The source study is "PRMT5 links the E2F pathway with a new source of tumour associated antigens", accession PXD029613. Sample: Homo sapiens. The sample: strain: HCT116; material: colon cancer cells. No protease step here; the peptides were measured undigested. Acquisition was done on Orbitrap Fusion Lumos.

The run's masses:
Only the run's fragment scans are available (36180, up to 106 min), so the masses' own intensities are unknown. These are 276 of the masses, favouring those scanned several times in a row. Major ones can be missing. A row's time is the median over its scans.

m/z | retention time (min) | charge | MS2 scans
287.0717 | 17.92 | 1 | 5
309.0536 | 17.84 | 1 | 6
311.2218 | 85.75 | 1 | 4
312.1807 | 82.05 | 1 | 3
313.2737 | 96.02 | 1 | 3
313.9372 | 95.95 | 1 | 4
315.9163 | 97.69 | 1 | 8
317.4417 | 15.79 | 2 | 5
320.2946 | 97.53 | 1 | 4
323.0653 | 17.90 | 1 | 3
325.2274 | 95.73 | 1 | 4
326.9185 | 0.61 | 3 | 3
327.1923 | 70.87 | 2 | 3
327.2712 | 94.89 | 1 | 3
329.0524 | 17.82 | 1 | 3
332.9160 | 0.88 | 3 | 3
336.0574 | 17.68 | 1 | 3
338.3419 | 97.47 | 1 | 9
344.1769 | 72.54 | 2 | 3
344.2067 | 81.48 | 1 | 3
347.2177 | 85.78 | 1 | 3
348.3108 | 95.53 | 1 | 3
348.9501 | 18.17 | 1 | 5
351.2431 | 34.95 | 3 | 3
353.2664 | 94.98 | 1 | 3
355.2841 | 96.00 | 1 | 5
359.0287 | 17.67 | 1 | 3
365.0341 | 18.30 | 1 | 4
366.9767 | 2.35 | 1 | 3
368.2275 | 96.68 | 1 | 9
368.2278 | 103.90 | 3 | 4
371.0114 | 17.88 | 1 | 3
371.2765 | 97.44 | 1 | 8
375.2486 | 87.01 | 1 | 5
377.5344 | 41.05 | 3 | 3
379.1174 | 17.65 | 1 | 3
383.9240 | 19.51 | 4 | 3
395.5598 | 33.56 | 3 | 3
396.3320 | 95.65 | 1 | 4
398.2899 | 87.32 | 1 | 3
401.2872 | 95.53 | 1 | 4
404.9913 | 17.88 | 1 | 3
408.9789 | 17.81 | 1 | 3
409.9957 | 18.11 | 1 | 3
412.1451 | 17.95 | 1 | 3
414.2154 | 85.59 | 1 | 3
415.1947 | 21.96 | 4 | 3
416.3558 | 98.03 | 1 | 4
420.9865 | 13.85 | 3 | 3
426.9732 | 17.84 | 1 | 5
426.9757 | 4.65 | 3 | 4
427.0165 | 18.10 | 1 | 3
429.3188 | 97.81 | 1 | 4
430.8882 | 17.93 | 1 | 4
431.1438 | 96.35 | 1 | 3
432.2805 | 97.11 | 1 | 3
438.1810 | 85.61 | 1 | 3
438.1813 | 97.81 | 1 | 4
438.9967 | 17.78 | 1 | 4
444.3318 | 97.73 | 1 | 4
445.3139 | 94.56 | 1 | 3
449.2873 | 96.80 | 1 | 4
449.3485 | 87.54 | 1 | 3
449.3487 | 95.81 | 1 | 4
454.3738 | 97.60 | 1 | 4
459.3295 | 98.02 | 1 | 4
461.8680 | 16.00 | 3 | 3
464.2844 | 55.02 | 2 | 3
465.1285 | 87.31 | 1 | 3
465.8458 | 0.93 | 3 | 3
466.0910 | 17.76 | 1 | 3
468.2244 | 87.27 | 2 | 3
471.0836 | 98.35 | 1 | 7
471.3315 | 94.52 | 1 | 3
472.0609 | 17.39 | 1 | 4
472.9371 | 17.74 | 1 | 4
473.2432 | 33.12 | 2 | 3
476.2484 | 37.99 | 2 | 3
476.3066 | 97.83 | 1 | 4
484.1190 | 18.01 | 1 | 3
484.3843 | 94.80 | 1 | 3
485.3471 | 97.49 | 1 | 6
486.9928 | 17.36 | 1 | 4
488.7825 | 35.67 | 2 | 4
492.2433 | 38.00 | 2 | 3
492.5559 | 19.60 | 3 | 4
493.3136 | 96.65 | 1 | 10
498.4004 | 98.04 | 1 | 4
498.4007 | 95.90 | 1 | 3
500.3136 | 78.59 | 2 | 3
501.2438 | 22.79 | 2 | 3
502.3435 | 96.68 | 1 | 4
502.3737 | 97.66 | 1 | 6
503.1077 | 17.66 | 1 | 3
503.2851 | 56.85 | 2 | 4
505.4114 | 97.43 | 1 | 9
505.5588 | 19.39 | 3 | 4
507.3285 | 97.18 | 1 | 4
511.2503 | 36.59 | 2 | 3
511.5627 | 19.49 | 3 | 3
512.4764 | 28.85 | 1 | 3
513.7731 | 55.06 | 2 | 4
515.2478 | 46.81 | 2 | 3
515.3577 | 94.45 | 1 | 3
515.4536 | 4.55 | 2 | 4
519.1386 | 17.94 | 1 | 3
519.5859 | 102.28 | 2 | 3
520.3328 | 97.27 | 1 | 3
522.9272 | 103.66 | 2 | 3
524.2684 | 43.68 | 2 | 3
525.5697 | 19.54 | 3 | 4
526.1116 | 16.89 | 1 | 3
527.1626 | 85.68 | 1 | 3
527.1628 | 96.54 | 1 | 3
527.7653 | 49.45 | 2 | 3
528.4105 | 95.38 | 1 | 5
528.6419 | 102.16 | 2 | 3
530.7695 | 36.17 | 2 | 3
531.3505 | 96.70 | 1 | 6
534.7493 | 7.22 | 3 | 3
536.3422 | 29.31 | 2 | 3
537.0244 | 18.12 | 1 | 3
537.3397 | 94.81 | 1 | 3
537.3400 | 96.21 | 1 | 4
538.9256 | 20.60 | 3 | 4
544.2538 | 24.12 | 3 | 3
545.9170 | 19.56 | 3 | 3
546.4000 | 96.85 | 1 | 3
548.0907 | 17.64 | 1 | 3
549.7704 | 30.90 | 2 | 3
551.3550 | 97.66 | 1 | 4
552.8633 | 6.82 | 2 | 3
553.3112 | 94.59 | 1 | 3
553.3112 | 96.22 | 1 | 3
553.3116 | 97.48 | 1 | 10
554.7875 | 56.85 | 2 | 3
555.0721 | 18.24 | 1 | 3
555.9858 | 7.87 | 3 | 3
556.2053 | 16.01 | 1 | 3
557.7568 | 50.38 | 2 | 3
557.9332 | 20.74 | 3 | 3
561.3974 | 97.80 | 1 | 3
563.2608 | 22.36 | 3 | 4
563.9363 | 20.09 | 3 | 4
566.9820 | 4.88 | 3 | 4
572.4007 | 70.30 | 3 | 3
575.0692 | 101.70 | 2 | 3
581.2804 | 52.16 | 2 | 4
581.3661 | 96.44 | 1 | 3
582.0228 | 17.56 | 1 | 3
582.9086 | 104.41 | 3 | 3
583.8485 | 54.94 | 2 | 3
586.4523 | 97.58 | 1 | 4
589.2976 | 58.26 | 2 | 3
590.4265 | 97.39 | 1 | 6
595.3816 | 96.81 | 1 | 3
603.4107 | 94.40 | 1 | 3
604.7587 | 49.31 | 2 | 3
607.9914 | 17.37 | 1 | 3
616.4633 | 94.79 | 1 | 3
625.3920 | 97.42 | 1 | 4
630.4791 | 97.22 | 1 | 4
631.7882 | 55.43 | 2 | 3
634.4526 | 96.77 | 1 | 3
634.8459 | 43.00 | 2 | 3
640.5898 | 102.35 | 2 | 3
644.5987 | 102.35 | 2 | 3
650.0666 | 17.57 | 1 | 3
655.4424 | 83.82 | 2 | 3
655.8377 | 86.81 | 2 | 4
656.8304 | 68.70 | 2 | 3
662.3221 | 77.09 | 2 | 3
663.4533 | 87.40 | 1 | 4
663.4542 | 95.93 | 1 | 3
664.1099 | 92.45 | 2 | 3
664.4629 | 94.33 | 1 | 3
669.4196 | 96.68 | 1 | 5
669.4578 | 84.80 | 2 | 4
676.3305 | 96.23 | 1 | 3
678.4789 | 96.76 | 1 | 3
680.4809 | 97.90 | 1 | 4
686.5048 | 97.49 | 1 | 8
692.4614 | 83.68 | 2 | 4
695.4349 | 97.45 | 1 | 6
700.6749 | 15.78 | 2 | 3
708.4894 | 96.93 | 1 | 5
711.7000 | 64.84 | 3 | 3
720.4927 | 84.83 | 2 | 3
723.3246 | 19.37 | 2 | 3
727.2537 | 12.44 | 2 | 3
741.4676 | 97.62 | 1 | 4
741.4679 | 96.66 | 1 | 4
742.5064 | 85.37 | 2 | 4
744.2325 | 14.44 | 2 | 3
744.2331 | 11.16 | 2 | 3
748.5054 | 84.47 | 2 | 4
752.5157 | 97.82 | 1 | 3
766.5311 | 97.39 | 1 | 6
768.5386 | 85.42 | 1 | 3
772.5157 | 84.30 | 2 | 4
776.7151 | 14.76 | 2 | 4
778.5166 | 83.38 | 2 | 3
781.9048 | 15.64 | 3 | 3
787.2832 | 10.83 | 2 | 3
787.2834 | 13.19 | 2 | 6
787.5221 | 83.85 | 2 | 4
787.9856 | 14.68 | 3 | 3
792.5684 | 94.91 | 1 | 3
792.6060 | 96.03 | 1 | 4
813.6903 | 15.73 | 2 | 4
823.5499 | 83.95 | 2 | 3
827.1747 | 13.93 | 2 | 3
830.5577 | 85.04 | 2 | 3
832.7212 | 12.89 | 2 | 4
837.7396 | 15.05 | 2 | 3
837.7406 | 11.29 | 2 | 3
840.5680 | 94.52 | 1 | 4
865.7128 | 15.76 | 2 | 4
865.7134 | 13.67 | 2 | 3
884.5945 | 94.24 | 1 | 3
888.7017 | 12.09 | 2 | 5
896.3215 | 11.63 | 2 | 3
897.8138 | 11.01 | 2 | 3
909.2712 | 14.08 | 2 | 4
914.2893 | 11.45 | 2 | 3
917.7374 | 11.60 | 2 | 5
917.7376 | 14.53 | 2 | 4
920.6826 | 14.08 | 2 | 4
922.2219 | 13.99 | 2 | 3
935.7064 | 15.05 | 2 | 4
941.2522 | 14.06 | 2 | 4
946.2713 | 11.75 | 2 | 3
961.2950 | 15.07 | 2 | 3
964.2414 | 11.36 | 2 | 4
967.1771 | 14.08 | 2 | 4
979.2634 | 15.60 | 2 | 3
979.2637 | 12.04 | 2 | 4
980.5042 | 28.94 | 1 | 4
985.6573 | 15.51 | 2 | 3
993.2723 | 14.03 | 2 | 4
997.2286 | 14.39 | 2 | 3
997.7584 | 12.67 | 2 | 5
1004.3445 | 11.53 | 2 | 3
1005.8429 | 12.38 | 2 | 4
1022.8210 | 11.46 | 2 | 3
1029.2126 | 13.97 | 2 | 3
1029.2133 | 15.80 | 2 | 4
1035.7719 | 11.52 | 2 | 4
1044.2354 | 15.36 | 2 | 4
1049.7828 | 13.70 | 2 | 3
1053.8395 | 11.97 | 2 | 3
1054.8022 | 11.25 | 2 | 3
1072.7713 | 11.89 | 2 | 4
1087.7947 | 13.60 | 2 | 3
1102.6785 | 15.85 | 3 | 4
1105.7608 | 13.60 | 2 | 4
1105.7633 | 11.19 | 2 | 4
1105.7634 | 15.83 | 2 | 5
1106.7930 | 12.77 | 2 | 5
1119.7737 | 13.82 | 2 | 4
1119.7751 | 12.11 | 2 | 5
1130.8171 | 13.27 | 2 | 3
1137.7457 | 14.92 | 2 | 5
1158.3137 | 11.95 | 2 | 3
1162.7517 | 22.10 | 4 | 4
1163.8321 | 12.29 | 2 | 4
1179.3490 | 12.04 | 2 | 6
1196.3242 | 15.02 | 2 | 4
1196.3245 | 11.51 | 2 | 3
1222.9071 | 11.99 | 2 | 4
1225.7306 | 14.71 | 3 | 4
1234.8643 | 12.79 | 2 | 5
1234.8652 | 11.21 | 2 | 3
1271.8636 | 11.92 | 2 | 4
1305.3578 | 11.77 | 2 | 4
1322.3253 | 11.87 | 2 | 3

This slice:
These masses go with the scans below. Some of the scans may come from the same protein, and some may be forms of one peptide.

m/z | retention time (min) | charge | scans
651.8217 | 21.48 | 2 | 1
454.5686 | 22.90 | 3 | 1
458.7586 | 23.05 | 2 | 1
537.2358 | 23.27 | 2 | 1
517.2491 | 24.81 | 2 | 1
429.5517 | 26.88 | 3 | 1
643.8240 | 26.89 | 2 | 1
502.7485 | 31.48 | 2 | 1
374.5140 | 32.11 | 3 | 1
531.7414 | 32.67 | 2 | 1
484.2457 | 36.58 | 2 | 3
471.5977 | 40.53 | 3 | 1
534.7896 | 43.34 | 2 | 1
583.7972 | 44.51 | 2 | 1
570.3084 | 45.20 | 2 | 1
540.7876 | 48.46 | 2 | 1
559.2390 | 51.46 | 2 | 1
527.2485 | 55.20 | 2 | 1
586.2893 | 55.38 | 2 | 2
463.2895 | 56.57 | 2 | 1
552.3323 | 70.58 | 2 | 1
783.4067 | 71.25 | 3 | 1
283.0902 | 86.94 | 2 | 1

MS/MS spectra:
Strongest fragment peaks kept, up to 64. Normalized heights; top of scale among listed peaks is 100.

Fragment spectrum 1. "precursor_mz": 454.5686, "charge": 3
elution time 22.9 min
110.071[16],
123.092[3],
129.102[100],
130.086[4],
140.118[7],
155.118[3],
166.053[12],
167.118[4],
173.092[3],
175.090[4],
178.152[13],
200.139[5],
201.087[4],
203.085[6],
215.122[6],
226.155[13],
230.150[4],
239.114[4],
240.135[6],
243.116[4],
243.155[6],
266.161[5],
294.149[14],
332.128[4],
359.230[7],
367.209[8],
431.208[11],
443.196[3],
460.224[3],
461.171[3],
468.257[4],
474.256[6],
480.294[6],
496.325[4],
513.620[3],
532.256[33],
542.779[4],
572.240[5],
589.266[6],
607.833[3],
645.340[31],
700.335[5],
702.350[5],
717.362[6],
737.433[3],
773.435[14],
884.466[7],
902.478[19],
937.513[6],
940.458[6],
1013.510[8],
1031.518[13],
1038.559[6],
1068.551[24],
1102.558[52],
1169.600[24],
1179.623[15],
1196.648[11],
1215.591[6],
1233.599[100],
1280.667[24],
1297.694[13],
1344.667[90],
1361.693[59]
Proposed peptide: KMAEEKLTHKM(ox) - high, 99%
Source protein: Stathmin (STMN1, P16949)
Peak annotations:
  110.071 imm. H
  166.053 y1
  173.092 AE-CO internal
  175.090 MA-CO internal
  201.087 AE internal
  203.085 MA internal
  230.150 y2-CH4SO
  239.114 TH internal
  243.116 b2-NH3
  266.161 HK internal
  294.149 y2
  332.128 MAE internal
  367.209 y3-CH4SO
  431.208 y3
  443.196 b4-NH3
  460.224 b4
  461.171 MAEE internal
  468.257 y4-CH4SO
  480.294 KLTH internal
  532.256 y4
  542.779 y9-H2O 2+
  572.240 b5-NH3
  589.266 b5
  645.340 y5
  700.335 b6-NH3
  717.362 b6
  773.435 y6
  884.466 y7-H2O
  902.478 y7
  1013.510 y8-H2O
  1031.518 y8
  1038.559 y9-CH4SO
  1068.551 b9
  1102.558 y9
  1169.600 y10-CH4SO
  1179.623 b10-NH3
  1196.648 b10
  1215.591 y10-H2O
  1233.599 y10
  1361.693 precursor

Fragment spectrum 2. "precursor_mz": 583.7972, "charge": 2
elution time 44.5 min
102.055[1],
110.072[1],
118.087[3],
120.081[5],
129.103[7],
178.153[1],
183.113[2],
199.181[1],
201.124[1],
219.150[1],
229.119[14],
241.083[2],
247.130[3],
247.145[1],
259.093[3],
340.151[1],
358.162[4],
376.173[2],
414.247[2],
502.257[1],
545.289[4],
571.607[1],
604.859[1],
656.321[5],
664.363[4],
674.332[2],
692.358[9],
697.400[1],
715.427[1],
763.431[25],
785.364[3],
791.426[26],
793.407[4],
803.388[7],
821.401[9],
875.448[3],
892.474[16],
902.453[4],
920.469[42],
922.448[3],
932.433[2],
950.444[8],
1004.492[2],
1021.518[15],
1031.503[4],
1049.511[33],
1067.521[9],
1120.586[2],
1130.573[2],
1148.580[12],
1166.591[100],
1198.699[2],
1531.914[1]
Proposed peptide: REKMFVEEV - high, 99%
Source protein: Alanine--tRNA ligase, cytoplasmic (AARS1, P49588)
Peak annotations:
  102.055 imm. E
  118.087 y1
  120.081 imm. F
  229.119 y2-H2O
  247.130 y2
  358.162 y3-H2O
  376.173 y3
  414.247 b3
  545.289 b4
  664.363 a5
  692.358 b5
  763.431 a6
  791.426 b6
  892.474 a7
  902.453 b7-H2O
  920.469 b7
  1021.518 a8
  1031.503 b8-H2O
  1049.511 b8
  1166.591 precursor

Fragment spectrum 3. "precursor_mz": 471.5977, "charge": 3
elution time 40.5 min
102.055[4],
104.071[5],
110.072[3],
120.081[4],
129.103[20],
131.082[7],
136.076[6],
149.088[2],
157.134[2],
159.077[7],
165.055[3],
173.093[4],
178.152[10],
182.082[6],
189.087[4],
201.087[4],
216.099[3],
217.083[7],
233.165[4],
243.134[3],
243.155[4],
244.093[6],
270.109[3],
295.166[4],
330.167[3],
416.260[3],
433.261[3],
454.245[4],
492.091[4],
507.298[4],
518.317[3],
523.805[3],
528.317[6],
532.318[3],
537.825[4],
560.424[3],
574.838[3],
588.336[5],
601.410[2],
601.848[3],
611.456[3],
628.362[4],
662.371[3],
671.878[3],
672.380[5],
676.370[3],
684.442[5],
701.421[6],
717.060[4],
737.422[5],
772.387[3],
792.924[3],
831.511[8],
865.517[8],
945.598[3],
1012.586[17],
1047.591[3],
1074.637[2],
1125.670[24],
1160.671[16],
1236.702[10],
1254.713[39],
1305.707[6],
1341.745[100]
Proposed peptide: ASELFKDKKALY - high, 99%
Source protein: Unconventional myosin-Ib (MYO1B, O43795)
Peak annotations:
  102.055 imm. E
  120.081 imm. F
  131.082 a2
  136.076 imm. Y
  159.077 b2
  182.082 y1
  189.087 SE-CO internal
  217.083 SE internal
  243.134 EL internal
  270.109 b3-H2O
  295.166 y2
  330.167 SEL internal
  433.261 y7 2+
  662.371 y11-H2O 2+
  676.370 b6
  737.422 y6
  865.517 y7
  1012.586 y8
  1047.591 b9
  1125.670 y9
  1236.702 y10-H2O
  1254.713 y10
  1341.745 y11

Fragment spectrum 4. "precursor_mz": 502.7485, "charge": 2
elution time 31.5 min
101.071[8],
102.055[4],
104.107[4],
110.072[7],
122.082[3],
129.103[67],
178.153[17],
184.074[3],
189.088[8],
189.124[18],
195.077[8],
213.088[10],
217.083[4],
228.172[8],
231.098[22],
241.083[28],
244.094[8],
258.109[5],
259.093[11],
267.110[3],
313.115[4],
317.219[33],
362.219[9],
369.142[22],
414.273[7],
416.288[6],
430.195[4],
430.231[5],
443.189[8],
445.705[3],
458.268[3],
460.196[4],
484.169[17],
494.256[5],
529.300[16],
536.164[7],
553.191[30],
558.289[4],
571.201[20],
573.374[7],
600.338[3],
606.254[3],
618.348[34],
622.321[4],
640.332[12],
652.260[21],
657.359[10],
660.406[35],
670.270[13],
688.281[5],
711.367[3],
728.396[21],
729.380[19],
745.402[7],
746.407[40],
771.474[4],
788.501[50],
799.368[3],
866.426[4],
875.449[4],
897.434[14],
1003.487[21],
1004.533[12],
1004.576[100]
Proposed peptide: EEQDSVKVA - high, 99%
Source protein: Putative lipid scramblase CLPTM1 (CLPTM1, O96005)
Peak annotations:
  101.071 imm. Q
  102.055 a1
  189.124 y2
  231.098 a2
  241.083 b2-H2O
  259.093 b2
  317.219 y3
  369.142 b3-H2O
  414.273 SVKV internal
  416.288 y4
  430.195 QDSV internal
  430.231 DSVK internal
  484.169 b4-H2O
  571.201 b5-H2O
  600.338 y6-H2O
  618.348 y6
  670.270 b6-H2O
  688.281 b6
  728.396 y7-H2O
  729.380 y7-NH3
  746.407 y7
  875.449 y8
  897.434 b8-H2O

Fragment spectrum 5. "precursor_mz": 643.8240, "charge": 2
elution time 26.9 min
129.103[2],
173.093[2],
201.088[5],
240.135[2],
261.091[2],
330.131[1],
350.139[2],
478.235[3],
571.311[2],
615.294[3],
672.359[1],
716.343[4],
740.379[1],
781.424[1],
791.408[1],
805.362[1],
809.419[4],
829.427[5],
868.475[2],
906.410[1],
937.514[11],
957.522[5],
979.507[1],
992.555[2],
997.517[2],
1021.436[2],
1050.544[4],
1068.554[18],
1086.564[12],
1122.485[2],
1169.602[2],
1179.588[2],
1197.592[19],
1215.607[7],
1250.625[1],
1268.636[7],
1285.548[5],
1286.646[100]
Proposed peptide: AEEKLTHKMEA - high, 99%
Source protein: Stathmin (STMN1, P16949)
Peak annotations:
  173.093 a2
  201.088 b2
  261.091 ME internal
  330.131 b3
  350.139 y3
  478.235 y4
  571.311 b5
  615.294 y5
  672.359 b6
  716.343 y6
  781.424 a7
  791.408 b7-H2O
  809.419 b7
  829.427 y7
  937.514 b8
  957.522 y8
  1050.544 b9-H2O
  1068.554 b9
  1086.564 y9
  1169.602 a10
  1179.588 b10-H2O
  1197.592 b10
  1215.607 y10
  1286.646 precursor
Likely also present: YTDTHDNTRY (2+, m/z 643.28): y6 805.362, y7 906.410, y8 1021.436, y9 1122.485

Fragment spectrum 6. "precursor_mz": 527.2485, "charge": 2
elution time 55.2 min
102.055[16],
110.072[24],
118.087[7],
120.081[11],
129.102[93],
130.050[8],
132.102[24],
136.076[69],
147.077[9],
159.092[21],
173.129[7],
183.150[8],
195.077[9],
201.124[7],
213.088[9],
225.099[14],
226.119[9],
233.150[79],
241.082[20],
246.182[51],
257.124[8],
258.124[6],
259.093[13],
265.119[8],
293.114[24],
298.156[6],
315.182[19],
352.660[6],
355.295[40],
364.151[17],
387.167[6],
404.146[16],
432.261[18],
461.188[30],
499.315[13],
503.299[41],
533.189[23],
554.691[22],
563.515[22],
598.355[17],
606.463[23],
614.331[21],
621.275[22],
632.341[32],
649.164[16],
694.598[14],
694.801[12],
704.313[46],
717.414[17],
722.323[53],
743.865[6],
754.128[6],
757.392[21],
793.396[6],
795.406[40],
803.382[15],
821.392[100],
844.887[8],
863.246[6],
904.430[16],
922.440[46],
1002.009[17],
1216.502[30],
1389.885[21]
Proposed peptide: EEYEAWKV - high, 99%
Source protein: Microfibrillar-associated protein 1 (MFAP1, P55081)
Peak annotations:
  102.055 a1
  118.087 y1
  136.076 imm. Y
  159.092 imm. W
  241.082 b2-H2O
  246.182 y2
  259.093 b2
  364.151 YEA internal
  387.167 EAW internal
  404.146 b3-H2O
  432.261 y3
  503.299 y4
  533.189 b4-H2O
  614.331 y5-H2O
  632.341 y5
  795.406 y6

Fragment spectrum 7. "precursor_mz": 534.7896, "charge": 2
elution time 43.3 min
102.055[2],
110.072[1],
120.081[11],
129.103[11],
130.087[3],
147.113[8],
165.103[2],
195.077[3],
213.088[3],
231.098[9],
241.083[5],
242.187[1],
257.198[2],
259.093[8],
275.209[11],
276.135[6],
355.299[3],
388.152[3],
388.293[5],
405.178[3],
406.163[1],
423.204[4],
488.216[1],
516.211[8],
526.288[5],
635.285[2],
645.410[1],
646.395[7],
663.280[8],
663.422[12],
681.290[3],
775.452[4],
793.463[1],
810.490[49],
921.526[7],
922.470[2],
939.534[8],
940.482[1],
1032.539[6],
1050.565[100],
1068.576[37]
Proposed peptide: EEFQFIKK - high, 99%
Source protein: Microfibrillar-associated protein 1 (MFAP1, P55081)
Peak annotations:
  102.055 a1
  120.081 imm. F
  129.103 y1-H2O
  130.087 y1-NH3
  147.113 y1
  231.098 a2
  241.083 b2-H2O
  242.187 IK internal
  257.198 y2-H2O
  259.093 b2
  275.209 y2
  276.135 FQ internal
  388.152 b3-H2O
  388.293 y3
  405.178 EFQ internal
  406.163 b3
  423.204 FQF internal
  516.211 b4-H2O
  646.395 y5-NH3
  663.280 b5-H2O
  663.422 y5
  681.290 b5
  793.463 y6-NH3
  810.490 y6
  921.526 y7-H2O
  922.470 b7
  939.534 y7
  1068.576 precursor

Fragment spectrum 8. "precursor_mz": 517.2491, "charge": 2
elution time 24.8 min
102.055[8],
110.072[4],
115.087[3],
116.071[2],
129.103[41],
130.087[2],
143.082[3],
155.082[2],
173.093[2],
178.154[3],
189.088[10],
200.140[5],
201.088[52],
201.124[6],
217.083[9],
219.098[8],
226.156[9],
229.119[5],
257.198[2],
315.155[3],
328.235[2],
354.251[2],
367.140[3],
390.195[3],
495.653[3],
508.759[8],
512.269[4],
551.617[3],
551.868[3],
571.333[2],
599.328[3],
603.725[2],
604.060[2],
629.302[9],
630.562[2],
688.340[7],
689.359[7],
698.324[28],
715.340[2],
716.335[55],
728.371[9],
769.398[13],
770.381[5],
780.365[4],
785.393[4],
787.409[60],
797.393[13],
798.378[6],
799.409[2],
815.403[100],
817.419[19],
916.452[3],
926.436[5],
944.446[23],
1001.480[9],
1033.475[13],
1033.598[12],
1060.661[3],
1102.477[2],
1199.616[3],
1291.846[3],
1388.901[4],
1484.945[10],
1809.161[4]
Proposed peptide: SEQRQSVEA - high, 99%
Source protein: DDB1- and CUL4-associated factor 6 (DCAF6, Q58WW2)
Peak annotations:
  102.055 imm. E
  189.088 a2
  201.088 y2-H2O
  201.124 VE-CO internal
  217.083 b2
  219.098 y2
  229.119 VE internal
  315.155 b5 2+
  629.302 b5
  688.340 a6
  689.359 y6
  698.324 b6-H2O
  716.335 b6
  787.409 a7
  797.393 b7-H2O
  798.378 b7-NH3
  799.409 y7-H2O
  815.403 b7
  817.419 y7
  916.452 a8
  926.436 b8-H2O
  944.446 b8

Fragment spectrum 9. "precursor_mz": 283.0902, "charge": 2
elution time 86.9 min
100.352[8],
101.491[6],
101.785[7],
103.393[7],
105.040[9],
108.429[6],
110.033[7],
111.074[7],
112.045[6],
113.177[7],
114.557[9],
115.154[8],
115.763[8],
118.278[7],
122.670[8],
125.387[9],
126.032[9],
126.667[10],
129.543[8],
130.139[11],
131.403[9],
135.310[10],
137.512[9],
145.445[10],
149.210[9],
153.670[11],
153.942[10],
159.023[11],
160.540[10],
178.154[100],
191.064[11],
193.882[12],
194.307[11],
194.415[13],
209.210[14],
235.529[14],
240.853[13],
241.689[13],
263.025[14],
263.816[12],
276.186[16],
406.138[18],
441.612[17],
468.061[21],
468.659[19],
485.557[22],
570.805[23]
Proposed peptide: no peptide assigned

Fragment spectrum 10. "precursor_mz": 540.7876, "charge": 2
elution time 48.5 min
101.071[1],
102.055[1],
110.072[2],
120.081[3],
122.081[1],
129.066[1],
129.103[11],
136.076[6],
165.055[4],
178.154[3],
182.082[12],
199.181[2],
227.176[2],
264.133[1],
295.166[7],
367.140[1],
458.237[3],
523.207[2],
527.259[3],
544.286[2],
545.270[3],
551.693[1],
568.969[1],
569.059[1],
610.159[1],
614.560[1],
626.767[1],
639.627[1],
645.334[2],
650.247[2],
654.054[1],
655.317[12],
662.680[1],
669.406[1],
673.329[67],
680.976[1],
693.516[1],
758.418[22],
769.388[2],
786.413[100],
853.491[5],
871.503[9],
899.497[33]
Proposed peptide: RTEASQLLY - high, 99%
Source protein: Dedicator of cytokinesis protein 9 (DOCK9, Q9BZ29)
Peak annotations:
  101.071 imm. Q
  102.055 imm. E
  136.076 imm. Y
  182.082 y1
  199.181 LL-CO internal
  227.176 LL internal
  264.133 b5-H2O 2+
  295.166 y2
  458.237 b4
  527.259 b5-H2O
  545.270 b5
  645.334 a6
  655.317 b6-H2O
  673.329 b6
  758.418 a7
  769.388 b7-NH3
  786.413 b7
  871.503 a8
  899.497 b8

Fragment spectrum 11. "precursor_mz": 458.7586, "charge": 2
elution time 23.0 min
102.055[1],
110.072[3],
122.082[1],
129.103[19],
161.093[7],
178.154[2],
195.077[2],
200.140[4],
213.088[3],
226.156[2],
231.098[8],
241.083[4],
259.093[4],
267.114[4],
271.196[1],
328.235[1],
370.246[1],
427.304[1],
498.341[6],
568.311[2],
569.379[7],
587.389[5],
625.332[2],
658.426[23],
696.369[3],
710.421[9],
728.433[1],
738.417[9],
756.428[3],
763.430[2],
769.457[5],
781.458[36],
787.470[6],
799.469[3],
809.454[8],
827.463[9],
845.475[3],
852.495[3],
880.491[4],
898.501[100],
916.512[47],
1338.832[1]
Proposed peptide: EEAKKGLAA - high, 99%
Source protein: Trifunctional purine biosynthetic protein adenosine-3 (GART, P22102)
Peak annotations:
  102.055 a1
  161.093 y2
  231.098 a2
  241.083 b2-H2O
  259.093 b2
  328.235 AKK internal
  370.246 KGLA internal
  427.304 KKGL internal
  568.311 b5-H2O
  587.389 y6
  625.332 b6-H2O
  658.426 y7
  728.433 a7
  738.417 b7-H2O
  756.428 b7
  769.457 y8-H2O
  787.470 y8
  799.469 a8
  809.454 b8-H2O
  827.463 b8
  916.512 precursor

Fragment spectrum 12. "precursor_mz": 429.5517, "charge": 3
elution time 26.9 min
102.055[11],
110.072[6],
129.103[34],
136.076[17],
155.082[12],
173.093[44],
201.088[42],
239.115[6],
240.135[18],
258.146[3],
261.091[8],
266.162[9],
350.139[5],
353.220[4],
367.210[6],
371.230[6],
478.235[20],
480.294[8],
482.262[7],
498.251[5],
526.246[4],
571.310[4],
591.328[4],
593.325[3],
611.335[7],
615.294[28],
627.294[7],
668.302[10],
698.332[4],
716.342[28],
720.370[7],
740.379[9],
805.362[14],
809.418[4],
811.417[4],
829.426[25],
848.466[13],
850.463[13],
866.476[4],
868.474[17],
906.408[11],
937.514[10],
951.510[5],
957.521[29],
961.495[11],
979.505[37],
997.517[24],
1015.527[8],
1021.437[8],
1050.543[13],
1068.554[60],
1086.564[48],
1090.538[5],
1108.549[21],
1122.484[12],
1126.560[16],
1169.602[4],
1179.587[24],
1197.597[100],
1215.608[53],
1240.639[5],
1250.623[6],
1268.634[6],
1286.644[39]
The same neutral mass as scan 5, in a different charge state and at about the same time. Shared peaks include that scan's y3, y4, y5, y6, y7, y8, y9 and y10.
Proposed peptide: AEEKLTHKMEA - high, 99%
Source protein: Stathmin (STMN1, P16949)
Peak annotations:
  102.055 imm. E
  110.072 imm. H
  173.093 a2
  201.088 b2
  239.115 TH internal
  240.135 EK-H2O internal
  258.146 EK internal
  261.091 ME internal
  266.162 HK internal
  350.139 y3
  353.220 EKL-H2O internal
  367.210 THK internal
  371.230 EKL internal
  478.235 y4
  480.294 KLTH internal
  498.251 THKM internal
  526.246 HKME internal
  571.310 b5
  615.294 y5
  698.332 y6-H2O
  716.342 y6
  809.418 b7
  811.417 y7-H2O
  829.426 y7
  937.514 b8
  957.521 y8
  1050.543 b9-H2O
  1068.554 b9
  1086.564 y9
  1169.602 a10
  1179.587 b10-H2O
  1197.597 b10
  1215.608 y10
  1286.644 precursor
Likely also present: YTDTHDNTRY (3+, m/z 429.19): y5 668.302, y6 805.362, y7 906.408, y8 1021.437, y9 1122.484

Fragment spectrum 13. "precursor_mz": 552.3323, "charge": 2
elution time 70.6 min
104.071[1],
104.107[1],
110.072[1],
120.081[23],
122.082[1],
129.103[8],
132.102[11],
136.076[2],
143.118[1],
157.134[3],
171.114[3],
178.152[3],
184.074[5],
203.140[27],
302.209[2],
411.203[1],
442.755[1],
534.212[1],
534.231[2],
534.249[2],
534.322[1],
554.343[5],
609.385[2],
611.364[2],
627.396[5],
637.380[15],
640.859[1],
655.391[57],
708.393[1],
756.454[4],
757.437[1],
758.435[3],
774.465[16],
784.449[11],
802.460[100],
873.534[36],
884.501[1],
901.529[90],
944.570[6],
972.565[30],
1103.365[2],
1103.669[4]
Proposed peptide: RLLGNTFVAL - high, 99%
Source protein: Large proline-rich protein BAG6 (BAG6, P46379)
Peak annotations:
  120.081 imm. F
  132.102 y1
  143.118 LG-CO internal
  171.114 LG internal
  203.140 y2
  302.209 y3
  442.755 b8-NH3 2+
  554.343 b5
  627.396 a6
  637.380 b6-H2O
  655.391 b6
  774.465 a7
  784.449 b7-H2O
  802.460 b7
  873.534 a8
  884.501 b8-NH3
  901.529 b8
  944.570 a9
  972.565 b9
  1103.669 precursor

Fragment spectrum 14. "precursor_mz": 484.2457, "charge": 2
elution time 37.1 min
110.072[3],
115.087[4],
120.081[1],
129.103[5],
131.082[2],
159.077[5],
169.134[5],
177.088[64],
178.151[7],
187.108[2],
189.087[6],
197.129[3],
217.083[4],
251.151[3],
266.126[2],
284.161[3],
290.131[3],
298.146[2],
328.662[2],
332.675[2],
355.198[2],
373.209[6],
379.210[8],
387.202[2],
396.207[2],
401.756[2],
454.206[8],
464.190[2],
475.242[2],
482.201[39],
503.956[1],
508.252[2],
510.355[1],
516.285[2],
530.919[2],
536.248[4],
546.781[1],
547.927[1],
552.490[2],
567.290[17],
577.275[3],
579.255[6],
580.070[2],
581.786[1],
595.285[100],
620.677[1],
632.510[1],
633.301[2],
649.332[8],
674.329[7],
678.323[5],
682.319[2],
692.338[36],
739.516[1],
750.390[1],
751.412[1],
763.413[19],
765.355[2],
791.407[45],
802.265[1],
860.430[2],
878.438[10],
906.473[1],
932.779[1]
Proposed peptide: SEQHIPVSA - high, 99%
Source protein: Dedicator of cytokinesis protein 9 (DOCK9, Q9BZ29)
Peak annotations:
  110.072 imm. H
  159.077 y2-H2O
  169.134 PV-CO internal
  177.088 y2
  187.108 VS internal
  189.087 a2
  197.129 PV internal
  217.083 b2
  251.151 HI internal
  266.126 QH internal
  284.161 PVS internal
  298.146 b5 2+
  355.198 y4-H2O
  373.209 y4
  379.210 QHI internal
  387.202 b7-H2O 2+
  396.207 b7 2+
  454.206 a4
  464.190 b4-H2O
  475.242 precursor-H2O 2+
  482.201 b4
  508.252 EQHI internal
  567.290 a5
  577.275 b5-H2O
  595.285 b5
  674.329 b6-H2O
  692.338 b6
  751.412 y7
  763.413 a7
  791.407 b7
  860.430 b8-H2O
  878.438 b8

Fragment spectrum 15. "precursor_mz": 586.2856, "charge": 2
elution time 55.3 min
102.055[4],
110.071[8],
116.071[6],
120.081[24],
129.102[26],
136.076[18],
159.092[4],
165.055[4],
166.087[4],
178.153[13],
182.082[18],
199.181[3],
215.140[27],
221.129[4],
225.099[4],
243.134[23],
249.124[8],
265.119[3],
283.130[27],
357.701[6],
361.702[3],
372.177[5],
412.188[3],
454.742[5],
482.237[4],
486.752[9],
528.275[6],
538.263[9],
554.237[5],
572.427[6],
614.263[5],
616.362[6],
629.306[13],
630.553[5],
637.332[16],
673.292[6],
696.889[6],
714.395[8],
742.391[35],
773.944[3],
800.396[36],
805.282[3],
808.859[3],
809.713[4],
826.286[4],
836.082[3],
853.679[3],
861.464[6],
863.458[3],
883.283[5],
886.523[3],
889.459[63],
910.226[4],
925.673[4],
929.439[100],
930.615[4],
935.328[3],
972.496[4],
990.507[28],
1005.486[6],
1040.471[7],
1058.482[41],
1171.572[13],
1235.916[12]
Proposed peptide: LEEYVRESF - high, 99%
Source protein: Large proline-rich protein BAG6 (BAG6, P46379)
Peak annotations:
  102.055 imm. E
  120.081 imm. F
  136.076 imm. Y
  166.087 y1
  215.140 a2
  243.134 b2
  372.177 b3
  538.263 y4
  637.332 y5
  800.396 y6
  929.439 y7
  1040.471 y8-H2O
  1058.482 y8
  1171.572 precursor
Likely also present: KTDHFIFTY (2+, m/z 586.29): y1 182.082, y2 283.130, b4 482.237, b5 629.306, b6 742.391, b7 889.459, b8 990.507

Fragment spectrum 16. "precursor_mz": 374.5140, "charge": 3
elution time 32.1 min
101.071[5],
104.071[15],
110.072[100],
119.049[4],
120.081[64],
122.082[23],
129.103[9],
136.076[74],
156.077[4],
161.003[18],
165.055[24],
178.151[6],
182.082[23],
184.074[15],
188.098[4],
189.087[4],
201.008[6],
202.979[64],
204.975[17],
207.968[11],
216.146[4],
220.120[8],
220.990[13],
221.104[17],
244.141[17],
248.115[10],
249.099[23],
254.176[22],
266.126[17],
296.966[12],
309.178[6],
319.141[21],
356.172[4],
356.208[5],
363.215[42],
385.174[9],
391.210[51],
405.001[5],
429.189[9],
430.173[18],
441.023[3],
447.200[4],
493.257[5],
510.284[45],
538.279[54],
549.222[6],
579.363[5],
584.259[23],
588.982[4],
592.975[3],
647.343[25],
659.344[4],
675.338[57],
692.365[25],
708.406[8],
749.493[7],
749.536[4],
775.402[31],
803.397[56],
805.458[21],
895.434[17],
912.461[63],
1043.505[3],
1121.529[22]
Proposed peptide: RSFFHQHY - high, 99%
Source protein: Large proline-rich protein BAG6 (BAG6, P46379)
Peak annotations:
  101.071 imm. Q
  110.072 imm. H
  120.081 imm. F
  136.076 imm. Y
  182.082 y1
  216.146 a2
  244.141 b2
  266.126 HQ internal
  319.141 y2
  363.215 a3
  391.210 b3
  429.189 y3-H2O
  430.173 y3-NH3
  447.200 y3
  510.284 a4
  538.279 b4
  584.259 y4
  647.343 a5
  675.338 b5
  775.402 a6
  803.397 b6
  1121.529 precursor

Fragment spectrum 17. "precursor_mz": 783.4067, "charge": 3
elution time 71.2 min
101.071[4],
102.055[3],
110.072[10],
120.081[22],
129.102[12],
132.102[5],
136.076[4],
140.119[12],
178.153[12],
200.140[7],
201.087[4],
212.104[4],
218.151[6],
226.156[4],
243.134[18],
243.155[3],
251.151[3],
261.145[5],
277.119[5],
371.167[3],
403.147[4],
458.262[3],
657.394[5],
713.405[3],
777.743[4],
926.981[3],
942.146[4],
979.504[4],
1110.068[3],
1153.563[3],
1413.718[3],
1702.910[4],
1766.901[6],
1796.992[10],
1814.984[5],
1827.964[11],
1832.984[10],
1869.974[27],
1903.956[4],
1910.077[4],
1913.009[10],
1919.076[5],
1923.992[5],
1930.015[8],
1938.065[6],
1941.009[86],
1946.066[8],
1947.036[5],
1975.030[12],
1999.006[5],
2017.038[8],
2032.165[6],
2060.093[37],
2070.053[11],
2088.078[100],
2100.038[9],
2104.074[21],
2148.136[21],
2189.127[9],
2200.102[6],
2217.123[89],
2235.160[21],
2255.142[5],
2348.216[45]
Proposed peptide: (ac)-ASSDIQVKELEKRASGQAFEL - fairly high, 90%
Source protein: Stathmin (STMN1, P16949)
Peak annotations:
  101.071 imm. Q
  102.055 imm. E
  120.081 imm. F
  132.102 y1
  201.087 b2
  243.134 y2-H2O
  261.145 y2
  277.119 FE internal
  403.147 b4
  926.981 b17-NH3 2+
  1814.984 y16-H2O
  1832.984 y16
  1869.974 b17
  1913.009 a18
  1923.992 b18-NH3
  1941.009 b18
  1946.066 y17
  2060.093 a19
  2070.053 b19-H2O
  2088.078 b19
  2148.136 y19
  2189.127 a20
  2200.102 b20-NH3
  2217.123 b20
  2235.160 y20
  2348.216 precursor

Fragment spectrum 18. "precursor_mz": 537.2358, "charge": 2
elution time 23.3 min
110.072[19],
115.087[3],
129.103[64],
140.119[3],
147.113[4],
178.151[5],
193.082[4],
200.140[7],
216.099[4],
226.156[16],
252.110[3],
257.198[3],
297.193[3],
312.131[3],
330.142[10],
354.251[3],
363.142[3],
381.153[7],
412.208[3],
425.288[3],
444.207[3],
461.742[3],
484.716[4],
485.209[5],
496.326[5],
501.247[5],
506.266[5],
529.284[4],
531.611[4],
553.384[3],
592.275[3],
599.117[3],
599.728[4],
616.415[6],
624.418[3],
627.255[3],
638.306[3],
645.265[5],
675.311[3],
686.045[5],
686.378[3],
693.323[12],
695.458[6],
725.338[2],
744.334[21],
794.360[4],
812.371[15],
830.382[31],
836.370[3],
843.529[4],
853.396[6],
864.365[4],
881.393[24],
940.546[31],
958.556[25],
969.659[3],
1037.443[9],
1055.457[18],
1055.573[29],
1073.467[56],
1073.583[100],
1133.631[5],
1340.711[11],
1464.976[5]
Proposed peptide: NEHTYVHSS - high, 99%
Source protein: Alanine--tRNA ligase, cytoplasmic (AARS1, P49588)
Peak annotations:
  110.072 imm. H
  193.082 y2
  216.099 a2
  312.131 y3-H2O
  330.142 y3
  363.142 b3-H2O
  381.153 b3
  484.716 b8 2+
  501.247 HTYV internal
  592.275 y5
  627.255 b5-H2O
  645.265 b5
  675.311 y6-H2O
  693.323 y6
  744.334 b6
  812.371 y7-H2O
  830.382 y7
  853.396 a7
  864.365 b7-NH3
  881.393 b7
  1073.467 precursor

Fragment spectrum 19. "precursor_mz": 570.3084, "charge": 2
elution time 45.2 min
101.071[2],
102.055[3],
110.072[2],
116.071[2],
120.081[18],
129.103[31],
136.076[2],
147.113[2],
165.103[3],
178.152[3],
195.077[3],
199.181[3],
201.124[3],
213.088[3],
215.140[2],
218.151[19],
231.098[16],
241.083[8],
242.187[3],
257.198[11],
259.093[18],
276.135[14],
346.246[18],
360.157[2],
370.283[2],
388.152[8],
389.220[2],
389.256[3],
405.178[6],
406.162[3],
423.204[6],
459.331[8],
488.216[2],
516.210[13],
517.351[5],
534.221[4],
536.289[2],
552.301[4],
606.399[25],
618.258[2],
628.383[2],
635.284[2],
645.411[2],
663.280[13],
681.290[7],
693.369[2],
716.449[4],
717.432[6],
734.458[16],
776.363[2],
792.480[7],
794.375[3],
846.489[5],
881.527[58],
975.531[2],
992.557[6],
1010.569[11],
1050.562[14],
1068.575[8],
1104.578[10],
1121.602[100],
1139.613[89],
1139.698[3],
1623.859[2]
Relative to scan 7, the neutral mass is about 71.04 Da heavier. Recurring here: that scan's b2, b3 and b5. Shifted by that mass: scan 7's y1 to 218.151 (y2 here), y2 to 346.246 (y3 here), y3 to 459.331 (y4 here), y5 to 734.458 (y6 here), y6 to 881.527 (y7 here).
Proposed peptide: EEFQFIKKA - high, 99%
Source protein: Microfibrillar-associated protein 1 (MFAP1, P55081)
Peak annotations:
  101.071 imm. Q
  102.055 a1
  120.081 imm. F
  201.124 y2-NH3
  218.151 y2
  231.098 a2
  241.083 b2-H2O
  242.187 IK internal
  257.198 KK internal
  259.093 b2
  276.135 FQ internal
  346.246 y3
  370.283 IKK internal
  388.152 b3-H2O
  389.220 QFI internal
  389.256 FIK internal
  405.178 EFQ internal
  406.162 b3
  423.204 FQF internal
  459.331 y4
  516.210 b4-H2O
  517.351 FIKK internal
  534.221 b4
  536.289 FQFI internal
  606.399 y5
  663.280 b5-H2O
  681.290 b5
  717.432 y6-NH3
  734.458 y6
  776.363 b6-H2O
  794.375 b6
  881.527 y7
  992.557 y8-H2O
  1010.569 y8
  1050.562 b8
  1139.613 precursor

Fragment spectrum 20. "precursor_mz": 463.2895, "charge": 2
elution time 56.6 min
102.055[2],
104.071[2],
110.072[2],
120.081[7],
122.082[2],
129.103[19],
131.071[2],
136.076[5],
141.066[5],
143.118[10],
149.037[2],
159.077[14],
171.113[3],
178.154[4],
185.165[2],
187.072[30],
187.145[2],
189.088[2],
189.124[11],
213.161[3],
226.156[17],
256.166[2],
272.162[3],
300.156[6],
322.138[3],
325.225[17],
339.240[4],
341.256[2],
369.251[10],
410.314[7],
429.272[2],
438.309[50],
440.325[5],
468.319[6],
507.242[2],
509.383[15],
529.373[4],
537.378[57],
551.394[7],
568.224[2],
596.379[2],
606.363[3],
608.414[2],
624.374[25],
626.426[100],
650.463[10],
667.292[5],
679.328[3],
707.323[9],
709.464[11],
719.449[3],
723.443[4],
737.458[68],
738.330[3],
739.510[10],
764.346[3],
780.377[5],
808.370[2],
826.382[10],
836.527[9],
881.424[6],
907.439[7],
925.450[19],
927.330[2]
Proposed peptide: GEIPKVLVA - high, 99%
Source protein: AP-2 complex subunit alpha-2 (AP2A2, O94973)
Peak annotations:
  102.055 imm. E
  159.077 a2
  171.113 y2-H2O
  185.165 VL-CO internal
  187.072 b2
  189.124 y2
  213.161 VL internal
  226.156 PK internal
  272.162 a3
  300.156 b3
  325.225 PKV internal
  339.240 IPK internal
  341.256 KVL internal
  438.309 IPKV internal
  440.325 KVLV internal
  529.373 y5
  537.378 PKVLV internal
  596.379 a6
  606.363 b6-H2O
  624.374 b6
  626.426 y6
  709.464 a7
  719.449 b7-H2O
  737.458 b7
  739.510 y7
  836.527 b8

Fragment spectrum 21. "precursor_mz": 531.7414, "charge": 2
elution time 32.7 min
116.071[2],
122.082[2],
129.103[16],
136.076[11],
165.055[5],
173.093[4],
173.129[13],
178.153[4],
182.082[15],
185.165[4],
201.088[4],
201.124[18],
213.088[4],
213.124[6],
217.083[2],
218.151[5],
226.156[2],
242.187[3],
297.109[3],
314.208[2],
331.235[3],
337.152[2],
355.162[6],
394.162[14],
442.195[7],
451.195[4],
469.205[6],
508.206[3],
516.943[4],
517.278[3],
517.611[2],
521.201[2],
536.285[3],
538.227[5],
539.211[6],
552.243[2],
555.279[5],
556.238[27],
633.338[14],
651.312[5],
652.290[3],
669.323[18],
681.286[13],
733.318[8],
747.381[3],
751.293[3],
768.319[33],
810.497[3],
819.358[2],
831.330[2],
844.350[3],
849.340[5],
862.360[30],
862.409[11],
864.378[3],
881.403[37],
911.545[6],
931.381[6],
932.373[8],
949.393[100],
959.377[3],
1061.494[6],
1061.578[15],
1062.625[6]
Proposed peptide: ESLPQNPDY - high, 99%
Source protein: Hsp90 co-chaperone Cdc37-like 1 (CDC37L1, Q7L3B6)
Peak annotations:
  136.076 imm. Y
  182.082 y1
  217.083 b2
  297.109 y2
  394.162 y3
  508.206 y4
  552.243 PQNPD internal
  555.279 b5
  651.312 b6-H2O
  652.290 b6-NH3
  669.323 b6
  733.318 y6
  864.378 b8-NH3
  881.403 b8

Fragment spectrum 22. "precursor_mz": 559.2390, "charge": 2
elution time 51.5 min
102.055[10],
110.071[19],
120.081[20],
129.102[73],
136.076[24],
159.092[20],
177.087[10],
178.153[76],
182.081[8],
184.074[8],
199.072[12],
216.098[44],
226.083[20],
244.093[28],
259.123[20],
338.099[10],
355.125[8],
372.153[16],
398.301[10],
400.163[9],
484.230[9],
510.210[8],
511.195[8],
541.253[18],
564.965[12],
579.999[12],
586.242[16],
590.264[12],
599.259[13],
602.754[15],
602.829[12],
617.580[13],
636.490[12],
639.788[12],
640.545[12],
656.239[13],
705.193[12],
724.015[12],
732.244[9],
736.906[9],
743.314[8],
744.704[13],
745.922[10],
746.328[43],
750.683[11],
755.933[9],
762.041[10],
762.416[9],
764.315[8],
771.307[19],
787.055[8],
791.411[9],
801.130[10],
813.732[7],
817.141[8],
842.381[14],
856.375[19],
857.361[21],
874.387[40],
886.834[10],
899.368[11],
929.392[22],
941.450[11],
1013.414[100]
Proposed peptide: NEQFDHWAA - high, 99%
Source protein: ATP-dependent DNA helicase Q4 (RECQL4, O94761)
Peak annotations:
  102.055 imm. E
  110.071 imm. H
  120.081 imm. F
  159.092 imm. W
  216.098 a2
  226.083 b2-H2O
  244.093 b2
  355.125 b3-NH3
  372.153 b3
  400.163 FDH internal
  484.230 y4
  510.210 DHWA internal
  586.242 FDHW internal
  599.259 y5
  743.314 a6
  746.328 y6
  771.307 b6
  856.375 y7-H2O
  857.361 y7-NH3
  874.387 y7

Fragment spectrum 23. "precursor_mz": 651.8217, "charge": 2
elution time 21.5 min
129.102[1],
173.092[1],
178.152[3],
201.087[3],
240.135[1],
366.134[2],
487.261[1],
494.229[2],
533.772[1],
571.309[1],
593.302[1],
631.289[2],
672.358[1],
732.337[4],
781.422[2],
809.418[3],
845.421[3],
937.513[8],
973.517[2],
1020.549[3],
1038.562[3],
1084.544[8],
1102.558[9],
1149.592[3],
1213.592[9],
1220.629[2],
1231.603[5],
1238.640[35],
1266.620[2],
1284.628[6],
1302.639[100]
Against scan 5, this peptide measures about 16.00 Da heavier. Shared peaks include scan 5's b2, b5, b6, b7 and b8. Moved by the same mass: scan 5's b9 to 1084.544, b10 to 1213.592, y3 to 366.134, y4 to 494.229, y5 to 631.289.
Proposed peptide: AEEKLTHKM(ox)EA - high, 99%
Source protein: Stathmin (STMN1, P16949)
Peak annotations:
  173.092 a2
  201.087 b2
  366.134 y3
  487.261 y8 2+
  494.229 y4
  533.772 b9-H2O 2+
  571.309 b5
  631.289 y5
  672.358 b6
  732.337 y6
  781.422 a7
  809.418 b7
  845.421 y7
  937.513 b8
  973.517 y8
  1020.549 b9-CH4SO
  1038.562 y9-CH4SO
  1084.544 b9
  1102.558 y9
  1149.592 b10-CH4SO
  1213.592 b10
  1231.603 y10
  1302.639 precursor

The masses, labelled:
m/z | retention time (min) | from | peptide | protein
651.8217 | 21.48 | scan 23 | AEEKLTHKM(ox)EA | STMN1
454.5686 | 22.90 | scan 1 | KMAEEKLTHKM(ox) | STMN1
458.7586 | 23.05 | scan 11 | EEAKKGLAA | GART
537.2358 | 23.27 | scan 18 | NEHTYVHSS | AARS1
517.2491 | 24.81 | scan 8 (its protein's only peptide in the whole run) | SEQRQSVEA | DCAF6 (rests on one peptide)
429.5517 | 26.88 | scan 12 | AEEKLTHKMEA | STMN1
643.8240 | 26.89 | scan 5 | AEEKLTHKMEA | STMN1
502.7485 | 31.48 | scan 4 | EEQDSVKVA | CLPTM1
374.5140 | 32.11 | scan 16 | RSFFHQHY | BAG6
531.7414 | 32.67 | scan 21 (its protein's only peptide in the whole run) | ESLPQNPDY | CDC37L1 (rests on one peptide)
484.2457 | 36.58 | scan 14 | SEQHIPVSA | DOCK9
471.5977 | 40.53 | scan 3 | ASELFKDKKALY | MYO1B
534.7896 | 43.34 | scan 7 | EEFQFIKK | MFAP1
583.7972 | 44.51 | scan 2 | REKMFVEEV | AARS1
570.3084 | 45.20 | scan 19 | EEFQFIKKA | MFAP1
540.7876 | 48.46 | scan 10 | RTEASQLLY | DOCK9
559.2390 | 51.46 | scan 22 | NEQFDHWAA | RECQL4
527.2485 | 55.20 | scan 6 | EEYEAWKV | MFAP1
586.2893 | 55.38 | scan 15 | LEEYVRESF | BAG6
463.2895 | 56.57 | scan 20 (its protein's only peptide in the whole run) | GEIPKVLVA | AP2A2 (rests on one peptide)
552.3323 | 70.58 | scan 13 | RLLGNTFVAL | BAG6
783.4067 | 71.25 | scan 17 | (ac)-ASSDIQVKELEKRASGQAFEL | STMN1
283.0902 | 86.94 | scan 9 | unlabelled | -

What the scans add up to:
- Scans 1, 5, 12, 17 and 23: 3 peptides of Stathmin (STMN1, P16949). These scans cover residues 2-22 and 95-107 of its 149 residues.
- Scans 2 and 18: 2 peptides of Alanine--tRNA ligase, cytoplasmic (AARS1, P49588). These scans cover residues 21-29 and 511-519 of its 968 residues.
- Scans 6, 7 and 19: 3 peptides of Microfibrillar-associated protein 1 (MFAP1, P55081). These scans cover residues 58-66 and 274-281 of its 439 residues.
- Scans 10 and 14: 2 peptides of Dedicator of cytokinesis protein 9 (DOCK9, Q9BZ29). These scans cover residues 771-779 and 1494-1502 of its 2069 residues.
- Scans 13, 15 and 16: 3 peptides of Large proline-rich protein BAG6 (BAG6, P46379). These scans cover residues 331-340, 786-793 and 815-823 of its 1132 residues.